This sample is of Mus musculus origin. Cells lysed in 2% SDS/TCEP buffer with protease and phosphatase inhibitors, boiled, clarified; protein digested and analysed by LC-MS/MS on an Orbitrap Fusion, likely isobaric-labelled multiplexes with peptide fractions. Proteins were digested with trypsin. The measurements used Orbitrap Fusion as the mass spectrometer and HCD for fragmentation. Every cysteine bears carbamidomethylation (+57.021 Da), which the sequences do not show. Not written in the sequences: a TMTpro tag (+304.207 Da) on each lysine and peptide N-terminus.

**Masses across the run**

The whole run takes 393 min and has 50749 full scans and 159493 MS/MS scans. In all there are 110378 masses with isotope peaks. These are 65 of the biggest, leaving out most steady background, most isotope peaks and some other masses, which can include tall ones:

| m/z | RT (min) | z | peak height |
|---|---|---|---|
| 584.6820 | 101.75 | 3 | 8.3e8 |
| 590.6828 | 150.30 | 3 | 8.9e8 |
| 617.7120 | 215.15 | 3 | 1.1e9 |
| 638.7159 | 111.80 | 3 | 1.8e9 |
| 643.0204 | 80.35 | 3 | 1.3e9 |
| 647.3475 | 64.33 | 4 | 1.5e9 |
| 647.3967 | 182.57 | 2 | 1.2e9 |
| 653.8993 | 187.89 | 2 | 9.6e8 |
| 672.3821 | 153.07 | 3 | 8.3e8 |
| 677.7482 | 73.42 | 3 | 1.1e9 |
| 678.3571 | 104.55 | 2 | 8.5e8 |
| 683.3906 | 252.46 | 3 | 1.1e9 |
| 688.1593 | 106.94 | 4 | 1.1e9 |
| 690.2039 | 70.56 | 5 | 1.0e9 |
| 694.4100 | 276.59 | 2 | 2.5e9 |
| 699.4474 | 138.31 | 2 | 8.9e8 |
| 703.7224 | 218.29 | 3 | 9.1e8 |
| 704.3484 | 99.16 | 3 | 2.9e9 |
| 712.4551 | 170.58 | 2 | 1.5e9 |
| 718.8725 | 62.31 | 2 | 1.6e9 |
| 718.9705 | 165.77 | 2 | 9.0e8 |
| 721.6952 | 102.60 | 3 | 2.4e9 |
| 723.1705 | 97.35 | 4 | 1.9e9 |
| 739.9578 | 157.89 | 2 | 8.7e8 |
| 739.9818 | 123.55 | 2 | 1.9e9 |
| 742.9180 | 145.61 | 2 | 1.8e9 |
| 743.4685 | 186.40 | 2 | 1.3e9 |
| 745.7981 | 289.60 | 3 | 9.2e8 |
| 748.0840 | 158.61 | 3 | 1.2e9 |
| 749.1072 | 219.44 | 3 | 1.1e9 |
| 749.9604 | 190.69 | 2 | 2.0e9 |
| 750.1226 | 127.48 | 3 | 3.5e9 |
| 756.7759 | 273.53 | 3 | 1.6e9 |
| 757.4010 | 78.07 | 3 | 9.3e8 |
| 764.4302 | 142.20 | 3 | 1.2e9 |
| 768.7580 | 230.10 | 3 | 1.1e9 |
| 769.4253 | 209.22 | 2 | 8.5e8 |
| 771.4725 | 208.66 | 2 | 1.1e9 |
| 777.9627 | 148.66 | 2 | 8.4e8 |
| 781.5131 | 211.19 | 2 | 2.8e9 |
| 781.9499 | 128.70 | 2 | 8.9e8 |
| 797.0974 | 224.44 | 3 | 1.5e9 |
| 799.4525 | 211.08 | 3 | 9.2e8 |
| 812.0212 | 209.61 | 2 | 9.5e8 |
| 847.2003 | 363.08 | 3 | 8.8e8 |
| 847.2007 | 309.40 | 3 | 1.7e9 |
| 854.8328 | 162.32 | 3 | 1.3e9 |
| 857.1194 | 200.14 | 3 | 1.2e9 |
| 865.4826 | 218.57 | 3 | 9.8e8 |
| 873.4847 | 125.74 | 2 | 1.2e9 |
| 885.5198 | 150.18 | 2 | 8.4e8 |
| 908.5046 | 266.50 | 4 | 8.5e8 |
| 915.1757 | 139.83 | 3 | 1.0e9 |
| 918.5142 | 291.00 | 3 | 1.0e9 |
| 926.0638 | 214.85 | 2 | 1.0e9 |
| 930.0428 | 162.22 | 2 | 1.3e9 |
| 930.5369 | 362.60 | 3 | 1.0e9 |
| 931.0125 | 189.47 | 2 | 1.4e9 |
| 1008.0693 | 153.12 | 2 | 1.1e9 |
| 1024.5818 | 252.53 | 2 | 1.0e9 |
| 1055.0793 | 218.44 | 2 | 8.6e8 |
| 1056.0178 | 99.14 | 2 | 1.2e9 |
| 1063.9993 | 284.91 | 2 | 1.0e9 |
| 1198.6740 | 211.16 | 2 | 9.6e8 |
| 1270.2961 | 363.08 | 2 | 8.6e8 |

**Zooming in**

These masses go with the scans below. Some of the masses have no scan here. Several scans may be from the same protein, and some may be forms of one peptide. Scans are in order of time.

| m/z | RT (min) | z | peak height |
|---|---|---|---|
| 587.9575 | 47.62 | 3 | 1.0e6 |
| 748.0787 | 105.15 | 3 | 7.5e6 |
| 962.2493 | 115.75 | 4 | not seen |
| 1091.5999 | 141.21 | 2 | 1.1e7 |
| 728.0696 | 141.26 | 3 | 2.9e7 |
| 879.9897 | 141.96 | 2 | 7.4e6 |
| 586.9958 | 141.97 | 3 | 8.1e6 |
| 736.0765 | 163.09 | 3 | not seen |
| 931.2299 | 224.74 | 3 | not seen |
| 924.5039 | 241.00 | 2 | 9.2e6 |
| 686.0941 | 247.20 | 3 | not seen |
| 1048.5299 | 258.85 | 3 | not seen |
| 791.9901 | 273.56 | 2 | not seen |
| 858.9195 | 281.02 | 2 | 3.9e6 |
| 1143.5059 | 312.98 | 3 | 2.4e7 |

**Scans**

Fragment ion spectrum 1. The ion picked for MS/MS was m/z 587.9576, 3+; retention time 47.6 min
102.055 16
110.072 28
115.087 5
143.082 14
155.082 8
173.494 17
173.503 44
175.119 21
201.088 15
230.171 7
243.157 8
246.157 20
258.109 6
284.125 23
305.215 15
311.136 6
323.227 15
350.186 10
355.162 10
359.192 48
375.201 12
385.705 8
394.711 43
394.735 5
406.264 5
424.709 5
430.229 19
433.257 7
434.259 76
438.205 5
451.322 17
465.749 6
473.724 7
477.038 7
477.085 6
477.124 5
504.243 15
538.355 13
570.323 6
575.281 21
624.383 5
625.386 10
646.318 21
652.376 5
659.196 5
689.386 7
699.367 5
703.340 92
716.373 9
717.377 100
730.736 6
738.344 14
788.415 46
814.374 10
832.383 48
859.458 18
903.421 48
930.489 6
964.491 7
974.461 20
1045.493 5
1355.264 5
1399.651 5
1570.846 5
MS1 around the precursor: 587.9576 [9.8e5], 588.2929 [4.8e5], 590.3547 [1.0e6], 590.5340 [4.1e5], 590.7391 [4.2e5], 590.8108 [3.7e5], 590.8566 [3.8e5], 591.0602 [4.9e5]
Candidate: EPGEAAAEGAAEEAR [99%]
Protein: Golgi resident protein GCP60 (Acbd3, Q8BMP6)
Labelled peaks: y1 at 175.12 | y2 at 246.16 | y3 at 375.20 | y4 at 504.24 | y5 at 575.28 | y6 at 646.32 | y7 at 703.34 | y8 at 832.38 | y9 at 903.42 | y10 at 974.46 | y11 at 1045.49 | b1 at 434.26 | b4 at 717.38 | b5 at 788.42 | b6 at 859.46 | b7 at 930.49 | y8-H2O at 814.37 | b3-H2O at 570.32 | b4-H2O at 699.37 | a1 at 406.26 | a4 at 689.39 | internal AA-CO at 115.09 | internal AA at 143.08 | internal PG at 155.08 | internal EA at 201.09 | internal GEA at 258.11 | internal PGE at 284.13 | internal PGEA at 355.16 | immonium E at 102.06 | intact tag at 305.22

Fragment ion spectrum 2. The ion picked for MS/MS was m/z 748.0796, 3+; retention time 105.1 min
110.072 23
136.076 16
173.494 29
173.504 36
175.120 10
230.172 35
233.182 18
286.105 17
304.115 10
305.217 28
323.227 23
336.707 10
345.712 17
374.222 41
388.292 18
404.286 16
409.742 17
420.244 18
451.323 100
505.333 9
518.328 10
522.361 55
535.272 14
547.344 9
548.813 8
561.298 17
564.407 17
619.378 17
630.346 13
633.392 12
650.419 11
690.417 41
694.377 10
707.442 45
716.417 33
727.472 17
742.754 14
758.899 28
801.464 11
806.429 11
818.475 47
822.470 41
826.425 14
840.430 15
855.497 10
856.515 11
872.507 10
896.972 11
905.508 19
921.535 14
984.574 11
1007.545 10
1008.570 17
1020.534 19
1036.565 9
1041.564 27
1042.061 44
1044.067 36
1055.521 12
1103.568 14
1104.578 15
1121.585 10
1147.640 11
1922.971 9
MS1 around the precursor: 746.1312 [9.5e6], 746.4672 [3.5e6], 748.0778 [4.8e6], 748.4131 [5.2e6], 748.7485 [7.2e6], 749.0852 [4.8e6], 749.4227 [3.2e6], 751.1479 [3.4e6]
Candidate: VNTAGASDTLSVN(deam)GQAK [99%]
Protein: Golgi resident protein GCP60 (Acbd3, Q8BMP6)
Labelled peaks: y1 at 451.32 | y2 at 522.36 | y3 at 650.42 | y4 at 707.44 | y5 at 822.47 | y6 at 921.54 | y7 at 1008.57 | b1 at 404.29 | b2 at 518.33 | b3 at 619.38 | b4 at 690.42 | b6 at 818.48 | b7 at 905.51 | b8 at 1020.53 | b9 at 1121.59 | y2-NH3 at 505.33 | y3-NH3 at 633.39 | y4-NH3(2+) at 345.71 | b9-H2O at 1103.57 | internal SDT-H2O at 286.11 | internal SDT at 304.12 | intact tag at 305.22 | b9-H2O iso1 at 1104.58

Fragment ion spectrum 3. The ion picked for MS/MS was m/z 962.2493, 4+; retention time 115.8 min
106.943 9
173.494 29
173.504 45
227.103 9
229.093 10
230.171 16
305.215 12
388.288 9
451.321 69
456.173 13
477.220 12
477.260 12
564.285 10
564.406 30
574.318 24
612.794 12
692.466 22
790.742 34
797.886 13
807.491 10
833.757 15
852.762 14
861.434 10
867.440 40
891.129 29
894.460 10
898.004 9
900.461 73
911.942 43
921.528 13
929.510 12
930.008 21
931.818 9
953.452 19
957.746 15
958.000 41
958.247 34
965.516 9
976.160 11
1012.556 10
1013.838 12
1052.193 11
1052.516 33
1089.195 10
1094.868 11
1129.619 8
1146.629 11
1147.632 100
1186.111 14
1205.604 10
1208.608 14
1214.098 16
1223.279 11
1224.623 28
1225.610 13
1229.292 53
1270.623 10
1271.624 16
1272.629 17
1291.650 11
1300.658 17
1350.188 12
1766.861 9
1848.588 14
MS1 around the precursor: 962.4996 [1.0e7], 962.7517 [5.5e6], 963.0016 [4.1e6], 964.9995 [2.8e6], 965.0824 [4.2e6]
Candidate: GSSNTSDRDLAGELDKDETVPENDQIK [99%]
Protein: A-kinase anchor protein 1, mitochondrial (Akap1, O08715)
Labelled peaks: y1 at 451.32 | y2 at 564.41 | y3 at 692.47 | y4 at 807.49 | y5 at 921.53 | y7 at 1147.63 | y7(2+) at 574.32 | y12(2+) at 1012.56 | b7 at 953.45 | b9(2+) at 612.79 | b13(2+) at 797.89 | b15(2+) at 911.94 | b17(3+) at 790.74 | b18(3+) at 833.76 | b19(2+) at 1300.66 | b19(3+) at 867.44 | b20(2+) at 1350.19 | b20(3+) at 900.46 | b23(3+) at 1013.84 | b24(3+) at 1052.19 | b25(3+) at 1094.87 | y7-H2O at 1129.62 | b19-H2O(2+) at 1291.65 | prec-H2O(4+) at 957.75 | prec-NH3(4+) at 958.00 | internal PE at 227.10 | internal PEND at 456.17 | intact tag at 305.22 | prec-NH3(4+) iso1 at 958.25

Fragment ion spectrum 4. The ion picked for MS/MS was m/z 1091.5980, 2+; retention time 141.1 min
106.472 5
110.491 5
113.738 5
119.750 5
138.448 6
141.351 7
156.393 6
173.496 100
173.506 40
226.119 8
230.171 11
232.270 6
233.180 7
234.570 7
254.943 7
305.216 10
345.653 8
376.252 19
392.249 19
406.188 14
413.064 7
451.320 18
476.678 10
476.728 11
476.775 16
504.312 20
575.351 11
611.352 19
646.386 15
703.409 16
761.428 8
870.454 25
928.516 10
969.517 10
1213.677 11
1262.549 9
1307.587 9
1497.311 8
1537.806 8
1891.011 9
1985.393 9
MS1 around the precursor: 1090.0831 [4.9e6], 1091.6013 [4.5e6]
Candidate: AGAAAGGPATLAVCVCK [99%]
Protein: Insulin-like growth factor-binding protein 7 (Igfbp7, Q61581)
Labelled peaks: y1 at 451.32 | y2 at 611.35 | y4 at 870.45 | y5 at 969.52 | b1 at 376.25 | b3 at 504.31 | b4 at 575.35 | b5 at 646.39 | b6 at 703.41 | b9 at 928.52 | b12 at 1213.68 | internal GPA at 226.12 | intact tag at 305.22

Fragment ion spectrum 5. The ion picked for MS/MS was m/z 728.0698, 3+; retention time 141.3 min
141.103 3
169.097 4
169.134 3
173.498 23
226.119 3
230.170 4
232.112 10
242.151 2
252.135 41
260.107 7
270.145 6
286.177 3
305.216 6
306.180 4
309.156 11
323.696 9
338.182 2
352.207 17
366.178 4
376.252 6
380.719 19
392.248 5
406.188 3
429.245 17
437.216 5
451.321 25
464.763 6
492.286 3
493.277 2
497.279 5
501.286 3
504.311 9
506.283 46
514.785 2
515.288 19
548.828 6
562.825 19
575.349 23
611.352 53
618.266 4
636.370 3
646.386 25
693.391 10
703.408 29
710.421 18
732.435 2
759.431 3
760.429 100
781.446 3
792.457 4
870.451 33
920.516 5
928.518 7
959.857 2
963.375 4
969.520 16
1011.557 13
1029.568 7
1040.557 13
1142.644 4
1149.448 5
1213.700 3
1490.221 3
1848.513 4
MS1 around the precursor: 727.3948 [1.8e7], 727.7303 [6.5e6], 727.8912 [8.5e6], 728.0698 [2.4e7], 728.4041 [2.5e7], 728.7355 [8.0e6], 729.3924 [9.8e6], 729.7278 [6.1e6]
Same neutral mass as scan 4, at another charge and at about the same time. Shared peaks include scan 4's b5, b6, b9, b12, y1, y2, y4 and y5.
Candidate: AGAAAGGPATLAVCVCK [99%]
Protein: Insulin-like growth factor-binding protein 7 (Igfbp7, Q61581)
Labelled peaks: y1 at 451.32 | y2 at 611.35 | y2(2+) at 306.18 | y3 at 710.42 | y4 at 870.45 | y5 at 969.52 | y6 at 1040.56 | b1 at 376.25 | b3 at 504.31 | b4 at 575.35 | b5 at 646.39 | b6 at 703.41 | b7 at 760.43 | b9 at 928.52 | b10 at 1029.57 | b11 at 1142.64 | b12 at 1213.70 | y3-NH3 at 693.39 | b10-H2O at 1011.56 | a7 at 732.44 | internal PA-CO at 141.10 | internal PA at 169.10 | internal GPA at 226.12 | internal VC-CO at 232.11 | internal PAT-H2O at 252.14 | internal VC at 260.11 | internal PAT at 270.15 | internal ATL at 286.18 | intact tag at 305.22

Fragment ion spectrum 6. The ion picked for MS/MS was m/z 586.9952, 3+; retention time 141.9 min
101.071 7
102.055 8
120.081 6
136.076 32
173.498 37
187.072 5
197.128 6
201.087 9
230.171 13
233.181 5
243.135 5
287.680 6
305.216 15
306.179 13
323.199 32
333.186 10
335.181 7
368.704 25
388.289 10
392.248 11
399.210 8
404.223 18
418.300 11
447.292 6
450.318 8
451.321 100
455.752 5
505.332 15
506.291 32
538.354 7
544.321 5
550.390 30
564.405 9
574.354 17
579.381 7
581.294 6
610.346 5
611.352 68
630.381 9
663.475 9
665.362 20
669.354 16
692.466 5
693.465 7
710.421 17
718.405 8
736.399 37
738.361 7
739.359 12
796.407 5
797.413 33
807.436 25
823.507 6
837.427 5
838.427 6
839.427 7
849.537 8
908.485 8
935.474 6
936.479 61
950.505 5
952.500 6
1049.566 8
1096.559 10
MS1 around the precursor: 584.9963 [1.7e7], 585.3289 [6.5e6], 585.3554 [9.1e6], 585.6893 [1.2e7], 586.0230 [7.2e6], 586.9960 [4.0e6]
Candidate: SLCAAELVCK [99%]
Protein: F-box/WD repeat-containing protein 1A (Btrc, Q3ULA2) (or a close relative)
Labelled peaks: y1 at 451.32 | y2 at 611.35 | y2(2+) at 306.18 | y3 at 710.42 | y4 at 823.51 | b1 at 392.25 | b2 at 505.33 | b3 at 665.36 | b4 at 736.40 | b5 at 807.44 | b6 at 936.48 | b7 at 1049.57 | a6 at 908.49 | immonium E at 102.06 | intact tag at 305.22

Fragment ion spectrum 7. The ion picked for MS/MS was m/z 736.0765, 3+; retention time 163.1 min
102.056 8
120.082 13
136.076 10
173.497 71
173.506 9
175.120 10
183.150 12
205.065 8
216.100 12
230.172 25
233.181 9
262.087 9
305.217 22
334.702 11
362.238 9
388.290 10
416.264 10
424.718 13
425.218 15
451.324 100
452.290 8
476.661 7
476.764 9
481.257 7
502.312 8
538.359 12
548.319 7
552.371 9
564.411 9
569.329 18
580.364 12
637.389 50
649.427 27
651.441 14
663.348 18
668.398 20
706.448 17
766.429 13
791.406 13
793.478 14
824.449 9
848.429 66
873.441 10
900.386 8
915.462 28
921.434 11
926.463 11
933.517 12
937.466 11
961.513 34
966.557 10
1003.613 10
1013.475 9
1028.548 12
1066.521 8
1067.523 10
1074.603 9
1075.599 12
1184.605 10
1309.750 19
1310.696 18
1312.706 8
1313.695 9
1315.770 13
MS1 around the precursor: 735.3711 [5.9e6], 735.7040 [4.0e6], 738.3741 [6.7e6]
Candidate: TYVSCLSSPLSGPTK picked at isotope +1 [99%]
Protein: A-kinase anchor protein 1, mitochondrial (Akap1, O08715)
Labelled peaks: y1 at 451.32 | y2 at 552.37 | y3 at 649.43 | y4 at 706.45 | y5 at 793.48 | y7 at 1003.61 | y7(2+) at 502.31 | b2 at 569.33 | b3 at 668.40 | b5 at 915.46 | b6 at 1028.55 | b8-H2O at 1184.61 | immonium Y at 136.08 | intact tag at 305.22

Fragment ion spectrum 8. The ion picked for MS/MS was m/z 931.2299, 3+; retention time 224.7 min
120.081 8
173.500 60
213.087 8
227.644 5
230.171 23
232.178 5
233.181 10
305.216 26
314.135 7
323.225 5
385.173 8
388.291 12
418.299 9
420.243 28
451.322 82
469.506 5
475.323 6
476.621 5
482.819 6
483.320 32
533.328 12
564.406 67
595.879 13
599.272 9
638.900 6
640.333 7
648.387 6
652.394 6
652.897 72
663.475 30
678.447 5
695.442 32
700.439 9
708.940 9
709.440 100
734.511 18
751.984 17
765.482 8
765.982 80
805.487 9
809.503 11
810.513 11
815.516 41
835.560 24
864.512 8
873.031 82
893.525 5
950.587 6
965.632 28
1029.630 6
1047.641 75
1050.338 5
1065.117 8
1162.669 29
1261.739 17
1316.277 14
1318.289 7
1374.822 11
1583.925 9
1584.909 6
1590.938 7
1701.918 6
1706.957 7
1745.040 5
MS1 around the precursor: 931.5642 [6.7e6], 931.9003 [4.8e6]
Candidate: DIKPQNLLVDPDTAVLK [99%]
Protein: Glycogen synthase kinase-3 alpha (Gsk3a, Q2NL51)
Labelled peaks: y1 at 451.32 | y2 at 564.41 | y3 at 663.48 | y4 at 734.51 | y5 at 835.56 | y6 at 950.59 | y7 at 1047.64 | y8 at 1162.67 | y9 at 1261.74 | y10 at 1374.82 | b1 at 420.24 | b2 at 533.33 | b3 at 965.63 | b3(2+) at 483.32 | b5(2+) at 595.88 | b6(2+) at 652.90 | b7(2+) at 709.44 | b8(2+) at 765.98 | b9(2+) at 815.52 | b10 at 1745.04 | b10(2+) at 873.03 | b14(2+) at 1065.12 | y7-H2O at 1029.63 | b7-H2O(2+) at 700.44 | b10-NH3(2+) at 864.51 | internal DP at 213.09 | internal PDT at 314.14 | internal PDTA at 385.17 | intact tag at 305.22

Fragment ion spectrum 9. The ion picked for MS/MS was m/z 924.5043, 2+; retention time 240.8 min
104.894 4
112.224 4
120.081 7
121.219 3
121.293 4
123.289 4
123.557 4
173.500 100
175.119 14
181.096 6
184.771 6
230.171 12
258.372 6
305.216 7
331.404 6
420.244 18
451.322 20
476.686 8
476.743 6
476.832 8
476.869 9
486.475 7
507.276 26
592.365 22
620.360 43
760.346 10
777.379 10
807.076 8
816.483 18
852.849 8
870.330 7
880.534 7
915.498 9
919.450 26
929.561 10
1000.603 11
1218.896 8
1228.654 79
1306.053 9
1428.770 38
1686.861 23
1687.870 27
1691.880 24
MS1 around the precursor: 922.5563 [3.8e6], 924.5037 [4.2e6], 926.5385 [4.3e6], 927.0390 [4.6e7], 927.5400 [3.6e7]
Candidate: DSLPVIAAPSMWTR [99%]
Protein: Golgi resident protein GCP60 (Acbd3, Q8BMP6)
Labelled peaks: y1 at 175.12 | y6 at 777.38 | y8 at 919.45 | y11 at 1228.65 | y13 at 1428.77 | b1 at 420.24 | b2 at 507.28 | b3 at 620.36 | b5 at 816.48 | b6 at 929.56 | b7 at 1000.60 | y6-NH3 at 760.35 | a3 at 592.37 | prec-H2O(2+) at 915.50 | intact tag at 305.22

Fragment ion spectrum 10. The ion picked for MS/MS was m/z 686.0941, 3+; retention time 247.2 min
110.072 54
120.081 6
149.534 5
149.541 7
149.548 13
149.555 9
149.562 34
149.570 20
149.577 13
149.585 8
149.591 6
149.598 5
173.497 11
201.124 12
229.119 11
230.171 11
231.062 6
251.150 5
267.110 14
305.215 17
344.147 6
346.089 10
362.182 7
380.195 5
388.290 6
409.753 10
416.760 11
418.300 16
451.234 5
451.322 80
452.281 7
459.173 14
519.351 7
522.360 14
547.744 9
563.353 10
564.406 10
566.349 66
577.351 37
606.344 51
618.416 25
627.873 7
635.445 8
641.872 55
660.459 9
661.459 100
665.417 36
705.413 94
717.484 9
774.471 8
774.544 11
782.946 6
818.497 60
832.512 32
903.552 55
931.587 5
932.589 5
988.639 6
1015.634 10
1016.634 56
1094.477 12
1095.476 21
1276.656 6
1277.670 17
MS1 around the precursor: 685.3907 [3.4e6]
Candidate: ITVVDALHEIPLK [99%]
Protein: Insulin-like growth factor-binding protein 7 (Igfbp7, Q61581)
Labelled peaks: y1 at 451.32 | y2 at 564.41 | y3 at 661.46 | y4 at 774.54 | b1 at 418.30 | b2 at 519.35 | b3 at 618.42 | b4 at 717.48 | b5 at 832.51 | b6 at 903.55 | b7 at 1016.63 | b8(2+) at 577.35 | b9(2+) at 641.87 | a7 at 988.64 | internal TV at 201.12 | internal LH at 251.15 | internal HE at 267.11 | internal LHE-H2O at 362.18 | internal LHE at 380.20 | internal ALHE at 451.23 | immonium H at 110.07 | intact tag at 305.22
Further peaks fit a co-eluting peptide: SVDVILDDDLVDK (3+, m/z 685.39): y2 at 566.35 | b3 at 606.34 | y3 at 665.42 | b4 at 705.41 | b5 at 818.50 | b6 at 931.59 | b9 at 1276.66

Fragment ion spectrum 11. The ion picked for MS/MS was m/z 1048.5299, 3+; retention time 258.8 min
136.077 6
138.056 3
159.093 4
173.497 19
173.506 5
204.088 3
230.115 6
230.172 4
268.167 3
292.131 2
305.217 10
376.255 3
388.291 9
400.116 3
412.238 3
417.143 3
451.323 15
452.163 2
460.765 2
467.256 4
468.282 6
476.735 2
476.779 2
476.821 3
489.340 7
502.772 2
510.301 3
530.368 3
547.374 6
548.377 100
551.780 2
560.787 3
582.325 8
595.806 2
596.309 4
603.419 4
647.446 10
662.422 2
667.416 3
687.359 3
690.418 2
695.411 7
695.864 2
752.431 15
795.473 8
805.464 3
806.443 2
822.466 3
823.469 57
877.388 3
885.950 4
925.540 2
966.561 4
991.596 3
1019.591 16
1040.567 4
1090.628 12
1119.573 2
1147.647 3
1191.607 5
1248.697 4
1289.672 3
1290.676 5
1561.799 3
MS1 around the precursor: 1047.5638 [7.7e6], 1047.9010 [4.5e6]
Candidate: ARQYPWGTVQVEN(deam)EAHCDFVK [20%]; else ARQYPWGTVQ(deam)VENEAHCDFVK [10%]
Protein: Septin-6 (Septin6, Q9R1T4), if the peptide is right
Labelled peaks for the first candidate: y1 at 451.32 | b1 at 376.26 | b4 at 823.47 | b4(2+) at 412.24 | b5(2+) at 460.77 | b7(2+) at 582.33 | b4-H2O at 805.46 | b4-NH3 at 806.44 | immonium Y at 136.08 | immonium W at 159.09 | intact tag at 305.22

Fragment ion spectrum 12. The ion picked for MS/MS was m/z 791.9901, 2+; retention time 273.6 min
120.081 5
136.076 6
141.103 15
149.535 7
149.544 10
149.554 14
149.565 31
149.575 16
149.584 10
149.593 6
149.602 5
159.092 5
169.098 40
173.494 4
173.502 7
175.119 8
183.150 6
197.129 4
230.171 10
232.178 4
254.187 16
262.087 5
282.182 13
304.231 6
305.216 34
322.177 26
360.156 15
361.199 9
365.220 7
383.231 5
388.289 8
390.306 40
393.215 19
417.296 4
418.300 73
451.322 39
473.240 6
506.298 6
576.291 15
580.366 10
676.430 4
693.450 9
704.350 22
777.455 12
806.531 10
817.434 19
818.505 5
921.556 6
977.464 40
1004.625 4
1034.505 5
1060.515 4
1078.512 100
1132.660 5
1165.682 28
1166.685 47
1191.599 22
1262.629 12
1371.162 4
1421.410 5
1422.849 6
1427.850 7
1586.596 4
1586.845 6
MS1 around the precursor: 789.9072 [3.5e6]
Candidate: IPFDLLEK [99%]
Protein: GRB10-interacting GYF protein 2 (Gigyf2, Q6Y7W8)
Labelled peaks: y1 at 451.32 | y2 at 580.37 | y3 at 693.45 | y4 at 806.53 | y5 at 921.56 | y7 at 1165.68 | b1 at 418.30 | b4 at 777.46 | b7 at 1132.66 | y3-NH3 at 676.43 | a1 at 390.31 | internal PFD at 360.16 | internal PFDL at 473.24 | immonium F at 120.08 | intact tag at 305.22

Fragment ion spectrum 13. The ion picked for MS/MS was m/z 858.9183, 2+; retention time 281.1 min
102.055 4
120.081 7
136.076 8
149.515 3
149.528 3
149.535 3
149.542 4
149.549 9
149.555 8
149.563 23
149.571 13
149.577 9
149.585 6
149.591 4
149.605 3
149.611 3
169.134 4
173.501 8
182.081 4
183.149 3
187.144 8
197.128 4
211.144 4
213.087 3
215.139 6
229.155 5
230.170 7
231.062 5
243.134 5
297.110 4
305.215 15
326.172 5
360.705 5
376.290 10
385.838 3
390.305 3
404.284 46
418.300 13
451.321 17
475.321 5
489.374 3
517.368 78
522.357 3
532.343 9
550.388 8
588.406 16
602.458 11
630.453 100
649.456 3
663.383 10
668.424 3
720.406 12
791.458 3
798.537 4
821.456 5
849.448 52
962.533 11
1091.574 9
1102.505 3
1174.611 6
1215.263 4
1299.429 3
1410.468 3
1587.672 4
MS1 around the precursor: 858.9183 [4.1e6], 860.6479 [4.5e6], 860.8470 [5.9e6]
Candidate: LNMGEIETLDDY [99%]
Protein: GRB10-interacting GYF protein 2 (Gigyf2, Q6Y7W8)
Labelled peaks: y1 at 182.08 | y2 at 297.11 | b1 at 418.30 | b2 at 532.34 | b3 at 663.38 | b4 at 720.41 | b5 at 849.45 | b6 at 962.53 | b7 at 1091.57 | b8-H2O at 1174.61 | a1 at 390.31 | a5 at 821.46 | immonium E at 102.06 | immonium Y at 136.08 | intact tag at 305.22

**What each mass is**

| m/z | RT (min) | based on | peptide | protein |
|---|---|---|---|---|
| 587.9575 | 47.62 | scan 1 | EPGEAAAEGAAEEAR | Acbd3 |
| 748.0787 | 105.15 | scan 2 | VNTAGASDTLSVN(deam)GQAK | Acbd3 |
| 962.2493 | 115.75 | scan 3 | GSSNTSDRDLAGELDKDETVPENDQIK | Akap1 |
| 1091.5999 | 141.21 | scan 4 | AGAAAGGPATLAVCVCK | Igfbp7 |
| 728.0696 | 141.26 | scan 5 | AGAAAGGPATLAVCVCK | Igfbp7 |
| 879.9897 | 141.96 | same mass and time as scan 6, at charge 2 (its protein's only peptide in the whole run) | SLCAAELVCK | Btrc (or a close relative) (rests on one peptide) |
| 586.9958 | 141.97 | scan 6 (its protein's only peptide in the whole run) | SLCAAELVCK | Btrc (or a close relative) (rests on one peptide) |
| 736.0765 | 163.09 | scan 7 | TYVSCLSSPLSGPTK picked at isotope +1 | Akap1 |
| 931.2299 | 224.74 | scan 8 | DIKPQNLLVDPDTAVLK | Gsk3a |
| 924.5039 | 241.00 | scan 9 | DSLPVIAAPSMWTR | Acbd3 |
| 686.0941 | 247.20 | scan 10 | ITVVDALHEIPLK | Igfbp7 |
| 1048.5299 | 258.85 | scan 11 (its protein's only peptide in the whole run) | ARQYPWGTVQVEN(deam)EAHCDFVK (only a guess) | Septin6, if the peptide is right (rests on one peptide) |
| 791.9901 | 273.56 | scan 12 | IPFDLLEK | Gigyf2 |
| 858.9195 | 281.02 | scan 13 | LNMGEIETLDDY | Gigyf2 |
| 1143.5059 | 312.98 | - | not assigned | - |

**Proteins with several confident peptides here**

- Scans 1, 2 and 9: 3 peptides of Golgi resident protein GCP60 (Acbd3, Q8BMP6). These scans cover residues 56-70, 320-336 and 361-374 of its 525 residues.
- Scans 3 and 7: 2 peptides of A-kinase anchor protein 1, mitochondrial (Akap1, O08715). These scans cover residues 281-307 and 388-402 of its 857 residues.
- Scans 4, 5 and 10: 2 peptides of Insulin-like growth factor-binding protein 7 (Igfbp7, Q61581). These scans cover residues 97-113 and 262-274 of its 281 residues.
- Scans 12 and 13: 2 peptides of GRB10-interacting GYF protein 2 (Gigyf2, Q6Y7W8). These scans cover residues 58-65 and 1280-1291 of its 1291 residues.